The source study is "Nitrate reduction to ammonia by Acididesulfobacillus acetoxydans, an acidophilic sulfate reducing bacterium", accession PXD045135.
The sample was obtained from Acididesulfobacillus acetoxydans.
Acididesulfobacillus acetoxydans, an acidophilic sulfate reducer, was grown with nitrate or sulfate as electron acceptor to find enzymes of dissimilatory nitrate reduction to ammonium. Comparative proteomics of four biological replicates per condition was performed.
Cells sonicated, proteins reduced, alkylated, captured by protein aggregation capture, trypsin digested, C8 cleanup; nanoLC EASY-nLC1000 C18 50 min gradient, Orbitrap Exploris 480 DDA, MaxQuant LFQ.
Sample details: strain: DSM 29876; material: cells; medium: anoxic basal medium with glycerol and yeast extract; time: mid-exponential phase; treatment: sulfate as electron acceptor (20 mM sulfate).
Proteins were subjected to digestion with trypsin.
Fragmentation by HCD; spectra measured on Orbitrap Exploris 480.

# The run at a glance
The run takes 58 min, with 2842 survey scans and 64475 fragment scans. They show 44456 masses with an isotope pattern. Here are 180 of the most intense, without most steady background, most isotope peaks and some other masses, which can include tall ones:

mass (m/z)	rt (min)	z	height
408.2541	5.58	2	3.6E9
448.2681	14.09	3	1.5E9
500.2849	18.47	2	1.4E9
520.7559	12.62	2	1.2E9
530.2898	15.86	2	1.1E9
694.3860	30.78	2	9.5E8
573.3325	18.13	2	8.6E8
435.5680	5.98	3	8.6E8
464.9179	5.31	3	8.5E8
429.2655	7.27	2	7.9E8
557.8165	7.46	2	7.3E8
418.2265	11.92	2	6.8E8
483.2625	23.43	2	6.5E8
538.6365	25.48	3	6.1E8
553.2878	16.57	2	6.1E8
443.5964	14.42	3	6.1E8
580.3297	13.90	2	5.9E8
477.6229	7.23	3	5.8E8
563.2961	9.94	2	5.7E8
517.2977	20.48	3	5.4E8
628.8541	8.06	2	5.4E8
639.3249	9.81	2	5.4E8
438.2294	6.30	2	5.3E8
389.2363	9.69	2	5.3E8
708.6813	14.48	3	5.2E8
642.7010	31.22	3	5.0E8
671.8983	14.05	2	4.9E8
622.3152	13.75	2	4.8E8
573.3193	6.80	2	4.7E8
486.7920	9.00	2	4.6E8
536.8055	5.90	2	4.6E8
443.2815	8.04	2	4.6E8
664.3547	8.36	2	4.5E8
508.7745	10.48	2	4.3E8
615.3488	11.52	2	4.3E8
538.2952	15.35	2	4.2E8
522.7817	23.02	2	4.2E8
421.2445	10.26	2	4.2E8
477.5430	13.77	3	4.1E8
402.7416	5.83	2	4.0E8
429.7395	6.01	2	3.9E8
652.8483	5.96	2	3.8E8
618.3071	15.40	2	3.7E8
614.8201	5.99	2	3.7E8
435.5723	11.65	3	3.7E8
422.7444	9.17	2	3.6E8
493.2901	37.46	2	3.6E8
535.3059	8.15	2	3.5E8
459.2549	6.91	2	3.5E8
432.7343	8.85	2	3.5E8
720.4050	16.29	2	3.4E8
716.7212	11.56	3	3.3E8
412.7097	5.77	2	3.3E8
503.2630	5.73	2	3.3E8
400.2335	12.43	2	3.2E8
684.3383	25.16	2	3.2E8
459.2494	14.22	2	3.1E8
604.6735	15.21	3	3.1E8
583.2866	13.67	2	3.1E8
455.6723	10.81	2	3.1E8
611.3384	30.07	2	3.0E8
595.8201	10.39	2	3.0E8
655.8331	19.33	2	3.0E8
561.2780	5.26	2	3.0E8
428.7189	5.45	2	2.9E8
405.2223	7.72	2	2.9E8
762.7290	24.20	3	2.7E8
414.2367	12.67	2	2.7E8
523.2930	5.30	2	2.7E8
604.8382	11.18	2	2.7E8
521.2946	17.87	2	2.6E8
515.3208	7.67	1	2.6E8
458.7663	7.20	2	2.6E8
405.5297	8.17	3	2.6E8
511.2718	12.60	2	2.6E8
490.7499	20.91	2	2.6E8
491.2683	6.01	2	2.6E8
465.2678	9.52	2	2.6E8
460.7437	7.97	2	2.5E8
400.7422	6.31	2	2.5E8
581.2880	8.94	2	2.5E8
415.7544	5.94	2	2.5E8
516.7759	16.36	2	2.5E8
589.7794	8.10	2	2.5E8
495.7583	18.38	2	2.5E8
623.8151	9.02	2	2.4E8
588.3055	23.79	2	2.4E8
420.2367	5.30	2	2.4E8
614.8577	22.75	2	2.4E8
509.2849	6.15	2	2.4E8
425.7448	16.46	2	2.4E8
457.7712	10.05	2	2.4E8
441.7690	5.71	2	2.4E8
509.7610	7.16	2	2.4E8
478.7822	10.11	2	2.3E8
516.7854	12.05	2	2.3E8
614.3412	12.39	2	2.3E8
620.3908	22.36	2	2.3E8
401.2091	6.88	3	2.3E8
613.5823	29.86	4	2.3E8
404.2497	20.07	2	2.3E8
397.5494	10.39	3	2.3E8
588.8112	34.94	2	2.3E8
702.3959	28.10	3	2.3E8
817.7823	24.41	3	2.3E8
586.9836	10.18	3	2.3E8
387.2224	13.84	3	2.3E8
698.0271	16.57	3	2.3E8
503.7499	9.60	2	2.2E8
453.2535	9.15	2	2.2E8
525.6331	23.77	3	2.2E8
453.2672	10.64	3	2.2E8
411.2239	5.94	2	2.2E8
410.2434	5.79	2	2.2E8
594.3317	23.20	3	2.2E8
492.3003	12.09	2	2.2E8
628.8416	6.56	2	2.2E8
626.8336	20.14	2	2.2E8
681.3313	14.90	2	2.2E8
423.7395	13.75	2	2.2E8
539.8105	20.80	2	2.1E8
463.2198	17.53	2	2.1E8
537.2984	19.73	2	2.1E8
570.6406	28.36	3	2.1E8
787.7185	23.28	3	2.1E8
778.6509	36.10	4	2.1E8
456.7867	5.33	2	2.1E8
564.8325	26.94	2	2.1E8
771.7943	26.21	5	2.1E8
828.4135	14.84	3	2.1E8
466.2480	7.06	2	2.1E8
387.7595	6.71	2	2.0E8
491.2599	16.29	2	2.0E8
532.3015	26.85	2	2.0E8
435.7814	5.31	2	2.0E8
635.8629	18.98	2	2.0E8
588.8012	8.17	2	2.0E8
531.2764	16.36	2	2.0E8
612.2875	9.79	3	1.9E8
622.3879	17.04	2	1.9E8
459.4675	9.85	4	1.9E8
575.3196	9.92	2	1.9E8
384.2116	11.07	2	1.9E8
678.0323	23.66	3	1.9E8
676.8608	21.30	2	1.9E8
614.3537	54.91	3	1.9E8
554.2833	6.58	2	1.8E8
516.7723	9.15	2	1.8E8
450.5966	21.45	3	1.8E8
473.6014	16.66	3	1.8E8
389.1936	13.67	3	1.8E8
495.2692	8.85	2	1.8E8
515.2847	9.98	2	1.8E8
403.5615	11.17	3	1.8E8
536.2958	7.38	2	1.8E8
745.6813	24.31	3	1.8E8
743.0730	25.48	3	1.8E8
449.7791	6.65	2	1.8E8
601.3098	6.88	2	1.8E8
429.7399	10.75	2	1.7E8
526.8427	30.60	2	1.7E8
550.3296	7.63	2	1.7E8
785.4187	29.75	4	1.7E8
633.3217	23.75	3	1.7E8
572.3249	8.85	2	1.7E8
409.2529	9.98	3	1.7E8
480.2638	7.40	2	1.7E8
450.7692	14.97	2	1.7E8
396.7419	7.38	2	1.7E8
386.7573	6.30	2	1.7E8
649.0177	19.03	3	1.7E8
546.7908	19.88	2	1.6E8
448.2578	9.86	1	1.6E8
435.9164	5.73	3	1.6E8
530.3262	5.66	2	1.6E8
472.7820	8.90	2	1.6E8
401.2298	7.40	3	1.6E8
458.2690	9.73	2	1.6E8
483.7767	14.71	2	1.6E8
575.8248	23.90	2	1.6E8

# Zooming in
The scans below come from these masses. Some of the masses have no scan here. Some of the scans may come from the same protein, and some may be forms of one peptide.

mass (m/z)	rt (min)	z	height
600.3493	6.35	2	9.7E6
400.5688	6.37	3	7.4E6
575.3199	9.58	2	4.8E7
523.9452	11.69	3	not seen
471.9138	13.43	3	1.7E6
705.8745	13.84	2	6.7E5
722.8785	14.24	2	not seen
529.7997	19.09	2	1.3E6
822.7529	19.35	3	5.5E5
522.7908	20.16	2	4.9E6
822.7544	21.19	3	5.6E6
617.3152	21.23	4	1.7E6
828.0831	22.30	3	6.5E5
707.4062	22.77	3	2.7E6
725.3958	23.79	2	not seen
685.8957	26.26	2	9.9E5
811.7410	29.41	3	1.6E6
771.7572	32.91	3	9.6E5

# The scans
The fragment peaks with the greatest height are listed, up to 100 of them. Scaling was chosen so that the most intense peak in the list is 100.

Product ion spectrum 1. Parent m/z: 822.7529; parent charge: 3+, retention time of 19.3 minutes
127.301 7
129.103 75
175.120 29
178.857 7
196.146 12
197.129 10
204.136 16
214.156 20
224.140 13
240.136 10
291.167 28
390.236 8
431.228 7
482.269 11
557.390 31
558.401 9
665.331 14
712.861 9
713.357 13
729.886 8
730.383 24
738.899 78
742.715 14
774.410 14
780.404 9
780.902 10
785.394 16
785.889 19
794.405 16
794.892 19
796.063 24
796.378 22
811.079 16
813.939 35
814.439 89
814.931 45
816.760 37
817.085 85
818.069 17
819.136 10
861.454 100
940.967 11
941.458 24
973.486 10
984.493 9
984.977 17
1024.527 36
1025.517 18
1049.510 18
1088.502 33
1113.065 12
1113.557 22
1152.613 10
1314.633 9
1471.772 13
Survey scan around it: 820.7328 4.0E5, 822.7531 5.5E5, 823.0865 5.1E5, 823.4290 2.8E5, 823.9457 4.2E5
ID: QLKESPW(ox)ASAAEKYPVGSMVSGK (0.70); else QLKESP(ox)WASAAEKYPVGSMVSGK (0.05); else something unlisted (0.25)
Too few site-determining ions to place the modification firmly.
Protein: 4-hydroxy-3-methylbut-2-enyl diphosphate reductase (ispH, A0A8S0WGN4), if the peptide is right
Fragment annotation for the leading candidate: 861.454 y9, 817.085 p-NH3 3+, 129.103 y1-H2O, 816.760 p-H2O 3+, 1024.527 y10, 291.167 y3, 1113.557 y21 2+ iso1, 214.156 a2, 794.892 b14-NH3 2+, 1025.517 b9-H2O, 794.405 b14-H2O 2+, 204.136 y2, 665.331 y7, 713.357 b13-NH3 2+, 224.140 b2-H2O, 1113.065 y21 2+, 482.269 b4-NH3, 940.967 y18 2+, 197.129 internal PV, 973.486 b18 2+, 1152.613 y11, 1314.633 b12, 712.861 b13-H2O 2+, 984.493 y19 2+, 390.236 y4, 431.228 y9 2+

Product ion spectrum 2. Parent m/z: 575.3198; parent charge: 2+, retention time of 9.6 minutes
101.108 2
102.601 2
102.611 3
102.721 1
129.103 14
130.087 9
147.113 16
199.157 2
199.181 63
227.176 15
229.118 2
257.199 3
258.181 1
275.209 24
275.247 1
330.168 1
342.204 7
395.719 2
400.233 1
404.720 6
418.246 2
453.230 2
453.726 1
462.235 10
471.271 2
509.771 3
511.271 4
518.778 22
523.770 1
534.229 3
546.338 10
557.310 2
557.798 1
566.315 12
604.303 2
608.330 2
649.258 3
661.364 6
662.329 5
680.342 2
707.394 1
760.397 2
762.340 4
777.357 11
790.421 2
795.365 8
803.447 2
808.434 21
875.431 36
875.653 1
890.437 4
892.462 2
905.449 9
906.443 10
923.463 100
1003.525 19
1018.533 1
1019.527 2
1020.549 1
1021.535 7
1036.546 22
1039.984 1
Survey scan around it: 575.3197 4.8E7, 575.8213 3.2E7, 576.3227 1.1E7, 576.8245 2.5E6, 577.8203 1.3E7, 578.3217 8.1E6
ID: IIDFDRDKK (0.99)
Protein: 4-hydroxy-3-methylbut-2-enyl diphosphate reductase (ispH, A0A8S0WGN4)
Fragment annotation: 923.463 y7, 199.181 a2, 875.431 b7, 275.209 y2, 518.778 y8 2+, 1036.546 y8, 808.434 y6, 1003.525 b8, 147.113 y1, 227.176 b2, 129.103 y1-H2O, 566.315 p-H2O 2+, 462.235 y7 2+, 906.443 y7-NH3, 546.338 y4, 905.449 y7-H2O, 130.087 y1-NH3, 342.204 b3, 404.720 y6 2+, 661.364 y5, 534.229 internal DFDR, 257.199 y2-H2O, 509.771 y8-H2O 2+, 453.230 y7-H2O 2+, 790.421 y6-H2O, 604.303 b5, 1019.527 y8-NH3, 229.118 internal ID, 395.719 y6-H2O 2+, 760.397 b6, 101.108 imm K, 1018.533 y8-H2O, 453.726 y7-NH3 2+, 400.233 internal RDK, 258.181 y2-NH3

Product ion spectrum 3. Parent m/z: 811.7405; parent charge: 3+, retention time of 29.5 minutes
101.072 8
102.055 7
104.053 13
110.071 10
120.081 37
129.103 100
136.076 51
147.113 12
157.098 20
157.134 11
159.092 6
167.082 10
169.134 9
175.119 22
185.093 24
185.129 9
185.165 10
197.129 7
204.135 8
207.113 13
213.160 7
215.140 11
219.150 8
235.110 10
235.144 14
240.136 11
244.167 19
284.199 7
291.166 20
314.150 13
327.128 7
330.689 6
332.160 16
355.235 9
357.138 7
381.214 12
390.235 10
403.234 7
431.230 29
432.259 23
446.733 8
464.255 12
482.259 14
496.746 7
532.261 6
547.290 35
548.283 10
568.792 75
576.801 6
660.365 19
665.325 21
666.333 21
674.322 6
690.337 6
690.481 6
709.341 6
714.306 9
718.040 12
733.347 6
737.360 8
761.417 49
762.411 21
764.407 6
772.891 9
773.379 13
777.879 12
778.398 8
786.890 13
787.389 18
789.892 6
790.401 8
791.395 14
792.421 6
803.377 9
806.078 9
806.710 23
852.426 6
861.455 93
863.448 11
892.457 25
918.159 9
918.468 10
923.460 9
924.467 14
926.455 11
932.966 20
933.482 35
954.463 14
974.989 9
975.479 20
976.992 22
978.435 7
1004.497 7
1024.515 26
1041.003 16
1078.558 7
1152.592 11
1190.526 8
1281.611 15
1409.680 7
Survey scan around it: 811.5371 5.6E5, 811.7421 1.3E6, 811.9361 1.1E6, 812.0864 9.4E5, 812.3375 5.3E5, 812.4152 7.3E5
ID: (pyro)-QLKESPWASAAEKYPVGSMVSGK (0.90)
Protein: 4-hydroxy-3-methylbut-2-enyl diphosphate reductase (ispH, A0A8S0WGN4)
Fragment annotation: 129.103 y1-H2O, 861.455 y9, 136.076 imm Y, 431.230 y9 2+, 1024.515 y10, 666.333 b6, 665.325 y7, 932.966 y18 2+, 291.166 y3, 787.389 b14 2+ iso1, 1041.003 y20 2+, 1281.611 b12, 924.467 y18-NH3 2+, 791.395 y16 2+, 482.259 b4, 786.890 b14 2+, 207.113 b2-H2O, 104.053 imm M, 464.255 b4-H2O, 777.879 b14-H2O 2+, 147.113 y1, 1152.592 y11, 390.235 y4, 806.078 p-NH3 3+, 923.460 b8, 101.072 imm Q, 204.135 y2, 197.129 a2, 102.055 imm E, 496.746 b9-H2O 2+, 1409.680 b13, 764.407 y8, 159.092 imm W, 852.426 b7, 576.801 y11 2+, 532.261 b10-H2O 2+

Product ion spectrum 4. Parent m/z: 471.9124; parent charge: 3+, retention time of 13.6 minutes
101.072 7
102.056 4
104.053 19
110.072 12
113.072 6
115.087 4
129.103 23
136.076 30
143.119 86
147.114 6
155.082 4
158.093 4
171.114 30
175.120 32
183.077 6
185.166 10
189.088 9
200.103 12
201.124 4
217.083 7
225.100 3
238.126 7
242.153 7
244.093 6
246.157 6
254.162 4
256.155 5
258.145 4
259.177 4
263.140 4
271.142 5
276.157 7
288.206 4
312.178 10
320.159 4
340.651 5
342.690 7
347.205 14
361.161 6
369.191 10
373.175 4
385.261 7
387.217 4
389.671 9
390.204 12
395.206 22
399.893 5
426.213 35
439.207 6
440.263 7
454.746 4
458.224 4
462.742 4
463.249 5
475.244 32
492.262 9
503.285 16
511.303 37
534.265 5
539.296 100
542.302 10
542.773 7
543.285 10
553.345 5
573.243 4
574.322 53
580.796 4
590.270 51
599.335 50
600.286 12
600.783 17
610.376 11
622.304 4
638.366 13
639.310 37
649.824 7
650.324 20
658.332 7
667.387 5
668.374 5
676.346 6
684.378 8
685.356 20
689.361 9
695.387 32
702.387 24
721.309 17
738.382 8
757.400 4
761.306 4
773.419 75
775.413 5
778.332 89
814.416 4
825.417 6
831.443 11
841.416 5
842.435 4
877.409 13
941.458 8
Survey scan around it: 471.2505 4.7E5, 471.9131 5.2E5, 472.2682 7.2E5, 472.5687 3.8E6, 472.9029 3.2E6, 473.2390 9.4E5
ID: SHGLPPSVYETAR (0.90)
Protein: 4-hydroxy-3-methylbut-2-enyl diphosphate reductase (ispH, A0A8S0WGN4)
Fragment annotation: 639.310 y5, 175.120 y1, 136.076 imm Y, 395.206 b4, 347.205 y3, 110.072 imm H, 492.262 b5, 738.382 y6, 658.332 b7-H2O, 825.417 y7, 676.346 b7, 246.157 y2, 534.265 b10 2+, 775.413 b8, 102.056 imm E, 320.159 y5 2+, 158.093 y1-NH3, 757.400 b8-H2O, 225.100 b2
Probable co-eluting peptide: RPDGIVGMDYHR [z=3] - 254.162 b2, 312.178 y2, 369.191 b3, 426.213 b4, 475.244 y3, 539.296 b5, 590.270 y4, 638.366 b6, 695.387 b7, 721.309 y5, 778.332 y6, 877.409 y7, 941.458 b9

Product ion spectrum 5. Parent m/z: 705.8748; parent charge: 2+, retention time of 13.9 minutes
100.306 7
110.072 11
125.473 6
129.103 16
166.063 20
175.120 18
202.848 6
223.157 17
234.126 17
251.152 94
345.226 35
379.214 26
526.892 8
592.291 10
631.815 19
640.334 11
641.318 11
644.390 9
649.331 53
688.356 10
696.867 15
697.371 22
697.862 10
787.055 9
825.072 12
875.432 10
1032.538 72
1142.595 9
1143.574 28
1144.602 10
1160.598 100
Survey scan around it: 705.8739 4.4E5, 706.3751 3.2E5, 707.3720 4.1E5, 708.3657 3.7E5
ID: LHQGSSEIVDGIR (0.90)
Protein: Carbamoyl phosphate synthase large chain (carB, A0A8S0XCU6)
Fragment annotation: 1160.598 y11, 251.152 b2, 1032.538 y10, 649.331 y12 2+, 345.226 y3, 1143.574 y11-NH3, 379.214 b3, 697.371 p-H2O 2+ iso1, 175.120 y1, 223.157 a2, 696.867 p-H2O 2+, 110.072 imm H, 592.291 b6-H2O, 1142.595 y11-H2O

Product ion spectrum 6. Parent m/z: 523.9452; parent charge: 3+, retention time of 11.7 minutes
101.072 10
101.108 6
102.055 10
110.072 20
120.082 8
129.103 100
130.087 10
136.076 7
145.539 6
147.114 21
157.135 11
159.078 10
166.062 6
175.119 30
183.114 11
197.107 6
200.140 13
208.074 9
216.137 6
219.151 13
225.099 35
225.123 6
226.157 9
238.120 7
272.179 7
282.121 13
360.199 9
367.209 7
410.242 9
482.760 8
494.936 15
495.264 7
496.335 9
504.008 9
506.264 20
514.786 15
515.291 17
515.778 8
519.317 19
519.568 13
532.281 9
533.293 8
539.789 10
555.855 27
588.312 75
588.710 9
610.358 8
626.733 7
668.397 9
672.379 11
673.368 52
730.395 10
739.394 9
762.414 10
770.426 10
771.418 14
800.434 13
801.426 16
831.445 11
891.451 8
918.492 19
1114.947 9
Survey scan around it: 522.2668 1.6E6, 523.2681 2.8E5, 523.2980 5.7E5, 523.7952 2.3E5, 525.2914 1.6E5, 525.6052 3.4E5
ID: SHGLPPSVYETARR (0.90)
Protein: 4-hydroxy-3-methylbut-2-enyl diphosphate reductase (ispH, A0A8S0WGN4)
Fragment annotation: 588.312 y10 2+, 673.368 y12 2+, 225.099 b2, 175.119 y1, 110.072 imm H, 494.936 y13 3+, 282.121 b3, 102.055 imm E, 539.789 y9 2+, 136.076 imm Y, 197.107 a2

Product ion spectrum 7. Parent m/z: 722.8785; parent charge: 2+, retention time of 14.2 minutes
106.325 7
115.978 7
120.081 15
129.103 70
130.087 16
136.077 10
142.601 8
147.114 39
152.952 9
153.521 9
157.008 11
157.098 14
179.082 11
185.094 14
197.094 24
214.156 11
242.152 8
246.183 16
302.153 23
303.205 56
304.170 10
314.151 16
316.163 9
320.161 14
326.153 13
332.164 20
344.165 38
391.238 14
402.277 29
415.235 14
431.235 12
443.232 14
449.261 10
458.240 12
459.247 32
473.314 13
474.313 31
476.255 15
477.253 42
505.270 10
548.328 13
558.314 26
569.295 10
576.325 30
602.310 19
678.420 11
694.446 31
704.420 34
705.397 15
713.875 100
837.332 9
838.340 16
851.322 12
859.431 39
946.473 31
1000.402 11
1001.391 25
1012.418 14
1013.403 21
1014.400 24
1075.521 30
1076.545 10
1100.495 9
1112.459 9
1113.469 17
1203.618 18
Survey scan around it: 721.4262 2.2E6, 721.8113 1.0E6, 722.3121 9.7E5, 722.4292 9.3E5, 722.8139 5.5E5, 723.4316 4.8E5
ID: QLKESPWASAAEK (0.99)
Protein: 4-hydroxy-3-methylbut-2-enyl diphosphate reductase (ispH, A0A8S0WGN4)
Fragment annotation: 713.875 p-H2O 2+, 129.103 y1-H2O, 859.431 y8, 147.114 y1, 946.473 y9, 1075.521 y10, 602.310 y11 2+, 1203.618 y11, 130.087 y1-NH3, 214.156 a2, 505.270 y5, 569.295 b5-NH3, 242.152 b2

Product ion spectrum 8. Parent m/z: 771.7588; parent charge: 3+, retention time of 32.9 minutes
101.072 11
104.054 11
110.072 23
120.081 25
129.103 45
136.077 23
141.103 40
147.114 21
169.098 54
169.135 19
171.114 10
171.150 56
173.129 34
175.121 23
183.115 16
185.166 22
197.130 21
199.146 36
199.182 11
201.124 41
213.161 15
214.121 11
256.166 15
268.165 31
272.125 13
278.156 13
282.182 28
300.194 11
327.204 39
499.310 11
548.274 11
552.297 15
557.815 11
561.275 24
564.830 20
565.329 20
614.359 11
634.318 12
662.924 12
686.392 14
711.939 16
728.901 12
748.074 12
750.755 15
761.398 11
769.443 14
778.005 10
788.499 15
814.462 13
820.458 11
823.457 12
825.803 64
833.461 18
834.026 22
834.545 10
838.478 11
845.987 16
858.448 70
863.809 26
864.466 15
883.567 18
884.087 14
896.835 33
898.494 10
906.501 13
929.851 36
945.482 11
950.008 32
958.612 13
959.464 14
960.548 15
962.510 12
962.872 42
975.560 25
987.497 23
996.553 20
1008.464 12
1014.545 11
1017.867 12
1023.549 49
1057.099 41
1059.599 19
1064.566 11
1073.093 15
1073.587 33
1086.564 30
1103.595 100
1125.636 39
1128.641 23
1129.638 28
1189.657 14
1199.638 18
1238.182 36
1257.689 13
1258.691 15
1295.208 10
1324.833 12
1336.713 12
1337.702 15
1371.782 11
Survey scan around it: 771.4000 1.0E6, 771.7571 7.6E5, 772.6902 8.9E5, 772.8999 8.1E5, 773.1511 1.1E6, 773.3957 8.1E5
ID: APVFSFSKLHLVEPSLGPEMK (0.90)
Protein: Carbamoyl phosphate synthase large chain (carB, A0A8S0XCU6)
Fragment annotation: 858.448 y8, 169.098 b2, 1023.549 y18 2+, 129.103 y1-H2O, 141.103 a2, 1073.587 y19 2+ iso1, 950.008 y17 2+, 268.165 b3, 1086.564 y10, 120.081 imm F, 561.275 y5, 987.497 y9, 110.072 imm H, 147.114 y1, 1199.638 y11, 864.466 b8, 960.548 b9-NH3, 1073.093 y19 2+, 906.501 y16 2+, 278.156 y2, 748.074 y20 3+, 1336.713 y12, 1014.545 y18-H2O 2+, 557.815 b10 2+, 820.458 b15 2+, 614.359 b11 2+, 104.054 imm M, 761.398 y7, 1064.566 y19-NH3 2+

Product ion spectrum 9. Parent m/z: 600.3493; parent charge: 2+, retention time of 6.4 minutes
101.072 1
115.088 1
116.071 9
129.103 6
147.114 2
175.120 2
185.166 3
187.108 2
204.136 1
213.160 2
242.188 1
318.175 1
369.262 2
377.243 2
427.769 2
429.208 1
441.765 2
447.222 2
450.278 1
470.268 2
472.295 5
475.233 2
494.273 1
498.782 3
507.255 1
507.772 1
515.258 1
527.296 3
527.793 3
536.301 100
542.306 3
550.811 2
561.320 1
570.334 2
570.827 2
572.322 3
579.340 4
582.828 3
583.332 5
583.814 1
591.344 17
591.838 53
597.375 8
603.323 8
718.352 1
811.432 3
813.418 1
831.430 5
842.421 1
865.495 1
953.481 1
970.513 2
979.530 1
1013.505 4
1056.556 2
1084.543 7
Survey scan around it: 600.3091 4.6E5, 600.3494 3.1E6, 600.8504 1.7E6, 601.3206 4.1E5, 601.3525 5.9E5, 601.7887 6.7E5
ID: VLRIDRENGK (0.99)
Protein: 4-hydroxy-3-methylbut-2-enyl diphosphate reductase (ispH, A0A8S0WGN4)
Fragment annotation: 591.838 p-NH3 2+, 591.344 p-H2O 2+, 597.375 b5, 603.323 y5, 129.103 y1-H2O, 831.430 y7, 527.793 b9 2+ iso1, 498.782 b8 2+, 527.296 b9 2+, 542.306 y9-NH3 2+, 185.166 a2, 970.513 y8-NH3, 187.108 y2-NH3, 369.262 b3, 213.160 b2, 441.765 b7 2+, 447.222 y4, 147.114 y1, 550.811 y9 2+, 377.243 b6 2+, 813.418 y7-H2O, 979.530 b8-NH3, 494.273 y8 2+, 865.495 b7-NH3, 429.208 y4-H2O, 718.352 y6, 204.136 y2, 318.175 y3

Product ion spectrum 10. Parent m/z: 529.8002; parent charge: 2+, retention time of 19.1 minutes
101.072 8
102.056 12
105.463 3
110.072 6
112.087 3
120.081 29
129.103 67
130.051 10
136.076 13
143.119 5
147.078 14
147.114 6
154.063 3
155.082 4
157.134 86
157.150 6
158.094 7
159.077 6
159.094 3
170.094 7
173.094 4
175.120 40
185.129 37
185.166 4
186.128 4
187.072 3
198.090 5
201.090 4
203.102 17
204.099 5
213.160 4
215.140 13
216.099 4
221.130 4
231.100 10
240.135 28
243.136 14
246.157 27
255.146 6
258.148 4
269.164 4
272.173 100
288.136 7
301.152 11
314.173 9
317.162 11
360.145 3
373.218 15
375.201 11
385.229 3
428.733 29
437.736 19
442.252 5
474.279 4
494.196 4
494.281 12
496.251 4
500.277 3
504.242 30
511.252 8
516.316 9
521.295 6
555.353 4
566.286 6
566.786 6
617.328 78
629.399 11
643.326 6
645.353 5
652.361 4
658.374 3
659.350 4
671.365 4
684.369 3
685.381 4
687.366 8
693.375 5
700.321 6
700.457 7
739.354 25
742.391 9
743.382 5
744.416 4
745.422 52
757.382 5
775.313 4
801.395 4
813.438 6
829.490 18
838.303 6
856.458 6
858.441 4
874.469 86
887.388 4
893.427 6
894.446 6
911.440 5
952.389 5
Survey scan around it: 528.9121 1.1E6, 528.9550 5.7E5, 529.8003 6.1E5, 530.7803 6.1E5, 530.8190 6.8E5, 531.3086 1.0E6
ID: AIEKLEEAR (0.99)
Protein: 4-hydroxy-3-methylbut-2-enyl diphosphate reductase (ispH, A0A8S0WGN4)
Fragment annotation: 157.134 a2, 874.469 y7, 617.328 y5, 745.422 y6, 175.120 y1, 185.129 b2, 504.242 y4, 428.733 y7-H2O 2+, 240.135 internal EK-H2O, 246.157 y2, 437.736 y7 2+, 373.218 y6 2+, 243.136 internal IE, 215.140 internal IE-CO, 102.056 imm E, 494.281 y8 2+, 375.201 y3, 314.173 b3, 158.094 y1-NH3, 856.458 y7-H2O, 813.438 b7, 258.148 internal EK, 555.353 b5, 201.090 internal EA, 173.094 internal EA-CO, 112.087 imm R-NH3, 500.277 internal EKLE

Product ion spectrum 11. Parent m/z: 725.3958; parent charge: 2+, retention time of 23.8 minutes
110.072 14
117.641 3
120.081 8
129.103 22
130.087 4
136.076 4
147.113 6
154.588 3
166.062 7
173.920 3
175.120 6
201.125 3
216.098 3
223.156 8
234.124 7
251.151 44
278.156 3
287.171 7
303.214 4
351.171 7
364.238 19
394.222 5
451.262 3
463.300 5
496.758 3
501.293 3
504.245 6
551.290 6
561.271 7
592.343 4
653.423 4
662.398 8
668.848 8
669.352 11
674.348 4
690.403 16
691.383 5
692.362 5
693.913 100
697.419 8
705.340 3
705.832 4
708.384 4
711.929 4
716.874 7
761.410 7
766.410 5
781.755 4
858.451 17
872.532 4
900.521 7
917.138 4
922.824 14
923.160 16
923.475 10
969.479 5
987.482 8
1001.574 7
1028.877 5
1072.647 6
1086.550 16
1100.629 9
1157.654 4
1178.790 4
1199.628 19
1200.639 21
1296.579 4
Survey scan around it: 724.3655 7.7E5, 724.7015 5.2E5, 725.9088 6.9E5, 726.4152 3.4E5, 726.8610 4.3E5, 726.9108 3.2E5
Compared with scan 8, this peptide measures about 863.48 Da lighter. Recurring here: scan 8's y1, y2, y5, y8, y9, y10 and y11.
ID: LHLVEPSLGPEMK (0.99)
Protein: Carbamoyl phosphate synthase large chain (carB, A0A8S0XCU6)
Fragment annotation: 251.151 b2, 129.103 y1-H2O, 1200.639 y11 iso1, 364.238 b3, 1199.628 y11, 858.451 y8, 1086.550 y10, 110.072 imm H, 669.352 y12 2+ iso1, 987.482 y9, 668.848 y12 2+, 223.156 a2, 561.271 y5, 716.874 p-NH3 2+, 147.113 y1, 504.245 y4, 969.479 y9-H2O, 463.300 b4, 130.087 y1-NH3, 592.343 b5, 674.348 y6, 278.156 y2

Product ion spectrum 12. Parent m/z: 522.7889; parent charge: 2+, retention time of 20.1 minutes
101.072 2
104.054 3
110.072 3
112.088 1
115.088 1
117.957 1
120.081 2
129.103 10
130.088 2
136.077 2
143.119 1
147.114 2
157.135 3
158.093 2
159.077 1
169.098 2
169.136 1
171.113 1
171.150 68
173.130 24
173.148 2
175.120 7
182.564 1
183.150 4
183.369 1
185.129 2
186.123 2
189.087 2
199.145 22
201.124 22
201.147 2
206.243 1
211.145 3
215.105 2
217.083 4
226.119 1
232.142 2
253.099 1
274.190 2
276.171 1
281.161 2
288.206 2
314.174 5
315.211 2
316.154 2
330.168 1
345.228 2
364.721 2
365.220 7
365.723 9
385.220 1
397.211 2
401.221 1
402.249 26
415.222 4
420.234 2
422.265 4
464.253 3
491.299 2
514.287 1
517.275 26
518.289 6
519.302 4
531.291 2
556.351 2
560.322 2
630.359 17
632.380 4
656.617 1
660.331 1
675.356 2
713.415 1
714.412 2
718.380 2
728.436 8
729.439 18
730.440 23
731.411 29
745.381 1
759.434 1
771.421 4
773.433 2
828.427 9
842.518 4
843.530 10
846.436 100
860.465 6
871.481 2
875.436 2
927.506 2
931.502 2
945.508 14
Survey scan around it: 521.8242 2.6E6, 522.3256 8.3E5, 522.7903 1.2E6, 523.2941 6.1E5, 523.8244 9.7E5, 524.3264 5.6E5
ID: VVDTLDGLGR (0.99)
Protein: 4-hydroxy-3-methylbut-2-enyl diphosphate reductase (ispH, A0A8S0WGN4)
Fragment annotation: 846.436 y8, 171.150 a2, 731.411 y7, 517.275 y5, 402.249 y4, 199.145 b2, 630.359 y6, 945.508 y9, 828.427 y8-H2O, 175.120 y1, 314.174 b3, 415.222 b4, 217.083 internal DT, 464.253 y9-H2O 2+, 232.142 y2, 316.154 internal VDT, 927.506 y9-H2O, 189.087 internal DT-CO, 397.211 b4-H2O, 158.093 y1-NH3, 345.228 y3, 215.105 internal VD, 385.220 y4-NH3, 171.113 internal GL, 330.168 internal DTL, 112.088 imm R-NH3, 143.119 internal GL-CO

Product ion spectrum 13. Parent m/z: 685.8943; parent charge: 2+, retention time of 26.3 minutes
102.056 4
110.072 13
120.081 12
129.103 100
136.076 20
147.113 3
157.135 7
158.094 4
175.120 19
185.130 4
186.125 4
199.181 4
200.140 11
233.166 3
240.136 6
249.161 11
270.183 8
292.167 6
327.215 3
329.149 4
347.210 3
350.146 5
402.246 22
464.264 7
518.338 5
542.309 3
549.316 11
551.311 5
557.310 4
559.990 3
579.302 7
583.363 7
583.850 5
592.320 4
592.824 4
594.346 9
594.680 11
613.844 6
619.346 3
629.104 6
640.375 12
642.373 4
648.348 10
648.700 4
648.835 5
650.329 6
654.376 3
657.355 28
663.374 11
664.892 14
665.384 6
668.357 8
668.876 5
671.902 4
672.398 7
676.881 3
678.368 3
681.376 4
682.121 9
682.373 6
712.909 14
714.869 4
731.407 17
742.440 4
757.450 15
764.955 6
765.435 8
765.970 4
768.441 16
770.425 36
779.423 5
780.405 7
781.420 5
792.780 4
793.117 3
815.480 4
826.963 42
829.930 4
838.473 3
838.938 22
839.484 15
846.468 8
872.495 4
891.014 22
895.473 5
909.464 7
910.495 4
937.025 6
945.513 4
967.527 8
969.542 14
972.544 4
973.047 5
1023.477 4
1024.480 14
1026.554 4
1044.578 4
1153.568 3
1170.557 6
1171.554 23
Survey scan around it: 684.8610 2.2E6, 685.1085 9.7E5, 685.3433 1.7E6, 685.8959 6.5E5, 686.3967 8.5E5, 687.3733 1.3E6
Compared with scan 12, the neutral mass is about 326.21 Da heavier. The peaks in common include scan 12's y1, y4, y7 and y9. Shifted by that mass: that scan's b3 to 640.375 (b6 here).
ID: GLRVVDTLDGLGR (0.90)
Protein: 4-hydroxy-3-methylbut-2-enyl diphosphate reductase (ispH, A0A8S0WGN4)
Fragment annotation: 402.246 y4, 175.120 y1, 731.407 y7, 969.542 b9, 640.375 b6, 592.824 y11-NH3 2+ iso1, 592.320 y11-NH3 2+, 1044.578 y10, 945.513 y9, 158.094 y1-NH3, 1026.554 b10, 676.881 p-H2O 2+, 327.215 b3

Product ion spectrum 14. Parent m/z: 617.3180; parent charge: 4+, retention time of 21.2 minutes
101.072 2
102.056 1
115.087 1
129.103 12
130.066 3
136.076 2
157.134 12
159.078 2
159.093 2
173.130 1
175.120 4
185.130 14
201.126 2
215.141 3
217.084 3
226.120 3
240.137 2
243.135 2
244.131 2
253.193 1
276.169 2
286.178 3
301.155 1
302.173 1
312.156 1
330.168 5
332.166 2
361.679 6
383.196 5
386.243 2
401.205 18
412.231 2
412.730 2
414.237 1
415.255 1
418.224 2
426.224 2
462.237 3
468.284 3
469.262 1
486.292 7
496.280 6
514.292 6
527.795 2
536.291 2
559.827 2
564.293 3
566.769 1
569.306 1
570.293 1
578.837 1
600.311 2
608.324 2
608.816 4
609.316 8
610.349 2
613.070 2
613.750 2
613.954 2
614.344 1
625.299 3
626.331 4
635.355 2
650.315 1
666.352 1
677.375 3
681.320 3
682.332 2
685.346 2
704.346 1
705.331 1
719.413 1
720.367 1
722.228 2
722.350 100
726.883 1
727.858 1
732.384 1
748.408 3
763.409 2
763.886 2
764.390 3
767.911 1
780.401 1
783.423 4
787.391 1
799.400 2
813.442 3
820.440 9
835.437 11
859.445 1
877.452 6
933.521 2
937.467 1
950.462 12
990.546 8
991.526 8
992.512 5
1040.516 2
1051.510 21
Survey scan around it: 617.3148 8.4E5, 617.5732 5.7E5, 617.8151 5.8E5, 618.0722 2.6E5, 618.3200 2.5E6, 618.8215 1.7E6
ID: QLKESPWASAAEKYPVGSM(ox)VSGK (0.90)
Protein: 4-hydroxy-3-methylbut-2-enyl diphosphate reductase (ispH, A0A8S0WGN4)
Fragment annotation: 129.103 y1-H2O, 877.452 y9, 462.237 b8-NH3 2+, 681.320 y7, 764.390 y15 2+ iso1, 159.093 imm W, 136.076 imm Y, 763.886 y15 2+, 799.400 y16 2+, 1040.516 y10, 613.070 p-NH3 4+, 426.224 b7-H2O 2+, 101.072 a1, 332.166 y7-H2O 2+, 859.445 y9-H2O, 720.367 y14 2+, 666.352 b6-NH3, 780.401 y8, 569.306 b5-NH3, 102.056 imm E
Probable co-eluting peptide: DKGIGQVVFDR [z=2] - 175.120 y1, 244.131 b2, 301.155 b3, 414.237 b4, 536.291 y4, 635.355 y5, 820.440 y7, 933.521 y8, 990.546 y9

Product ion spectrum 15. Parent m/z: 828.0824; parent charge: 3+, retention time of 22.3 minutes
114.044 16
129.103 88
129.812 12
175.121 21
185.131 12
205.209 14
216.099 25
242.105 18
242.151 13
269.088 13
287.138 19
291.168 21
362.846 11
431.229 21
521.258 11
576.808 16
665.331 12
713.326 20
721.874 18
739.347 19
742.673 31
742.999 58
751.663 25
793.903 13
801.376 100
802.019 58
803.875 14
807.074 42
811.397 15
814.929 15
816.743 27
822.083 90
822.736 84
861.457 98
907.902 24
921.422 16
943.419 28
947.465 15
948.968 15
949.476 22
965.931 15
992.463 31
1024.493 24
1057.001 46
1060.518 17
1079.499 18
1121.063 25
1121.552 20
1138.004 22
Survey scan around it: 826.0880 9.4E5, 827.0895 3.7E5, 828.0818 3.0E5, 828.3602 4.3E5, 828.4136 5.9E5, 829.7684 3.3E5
ID: QLKESPW(diox)ASAAEKYPVGSMVSGK (0.35); else something unlisted (0.65)
Protein: 4-hydroxy-3-methylbut-2-enyl diphosphate reductase (ispH, A0A8S0WGN4), if the peptide is right
Fragment annotation: 861.457 y9, 822.083 p-H2O 3+, 129.103 y1-H2O, 1057.001 y20 2+, 992.463 y19 2+, 1121.063 y21 2+, 1024.493 y10, 949.476 y18 2+ iso1, 431.229 y9 2+, 291.168 y3, 576.808 y11 2+, 948.968 y18 2+, 811.397 b14 2+, 242.151 b2, 665.331 y7, 521.258 b9-H2O 2+

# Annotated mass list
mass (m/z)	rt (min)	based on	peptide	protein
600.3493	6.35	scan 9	VLRIDRENGK	ispH
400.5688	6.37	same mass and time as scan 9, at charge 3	VLRIDRENGK	ispH
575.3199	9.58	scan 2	IIDFDRDKK	ispH
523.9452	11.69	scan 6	SHGLPPSVYETARR	ispH
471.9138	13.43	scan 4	SHGLPPSVYETAR	ispH
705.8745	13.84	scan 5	LHQGSSEIVDGIR	carB
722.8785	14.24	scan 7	QLKESPWASAAEK	ispH
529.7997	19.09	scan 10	AIEKLEEAR	ispH
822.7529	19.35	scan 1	QLKESPW(ox)ASAAEKYPVGSMVSGK (uncertain)	ispH, if the peptide is right
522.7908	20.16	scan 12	VVDTLDGLGR	ispH
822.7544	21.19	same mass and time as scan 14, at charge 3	QLKESPWASAAEKYPVGSM(ox)VSGK	ispH
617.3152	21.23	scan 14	QLKESPWASAAEKYPVGSM(ox)VSGK	ispH
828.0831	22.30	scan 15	QLKESPW(diox)ASAAEKYPVGSMVSGK (only a guess)	ispH, if the peptide is right
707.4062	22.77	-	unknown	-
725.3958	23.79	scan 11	LHLVEPSLGPEMK	carB
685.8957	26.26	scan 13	GLRVVDTLDGLGR	ispH
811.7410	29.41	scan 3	(pyro)-QLKESPWASAAEKYPVGSMVSGK	ispH
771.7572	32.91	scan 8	APVFSFSKLHLVEPSLGPEMK	carB

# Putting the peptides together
- Scans 2, 3, 4, 6, 7, 9, 10, 12, 13 and 14: 9 peptides of 4-hydroxy-3-methylbut-2-enyl diphosphate reductase (ispH, A0A8S0WGN4). These scans cover residues 51-63, 71-84, 137-145, 462-470, 551-560 and 567-589 of its 692 residues. Scans 1 and 15 may belong here too.
- Scans 5, 8 and 11: 3 peptides of Carbamoyl phosphate synthase large chain (carB, A0A8S0XCU6). These scans cover residues 884-904 and 986-998 of its 1058 residues.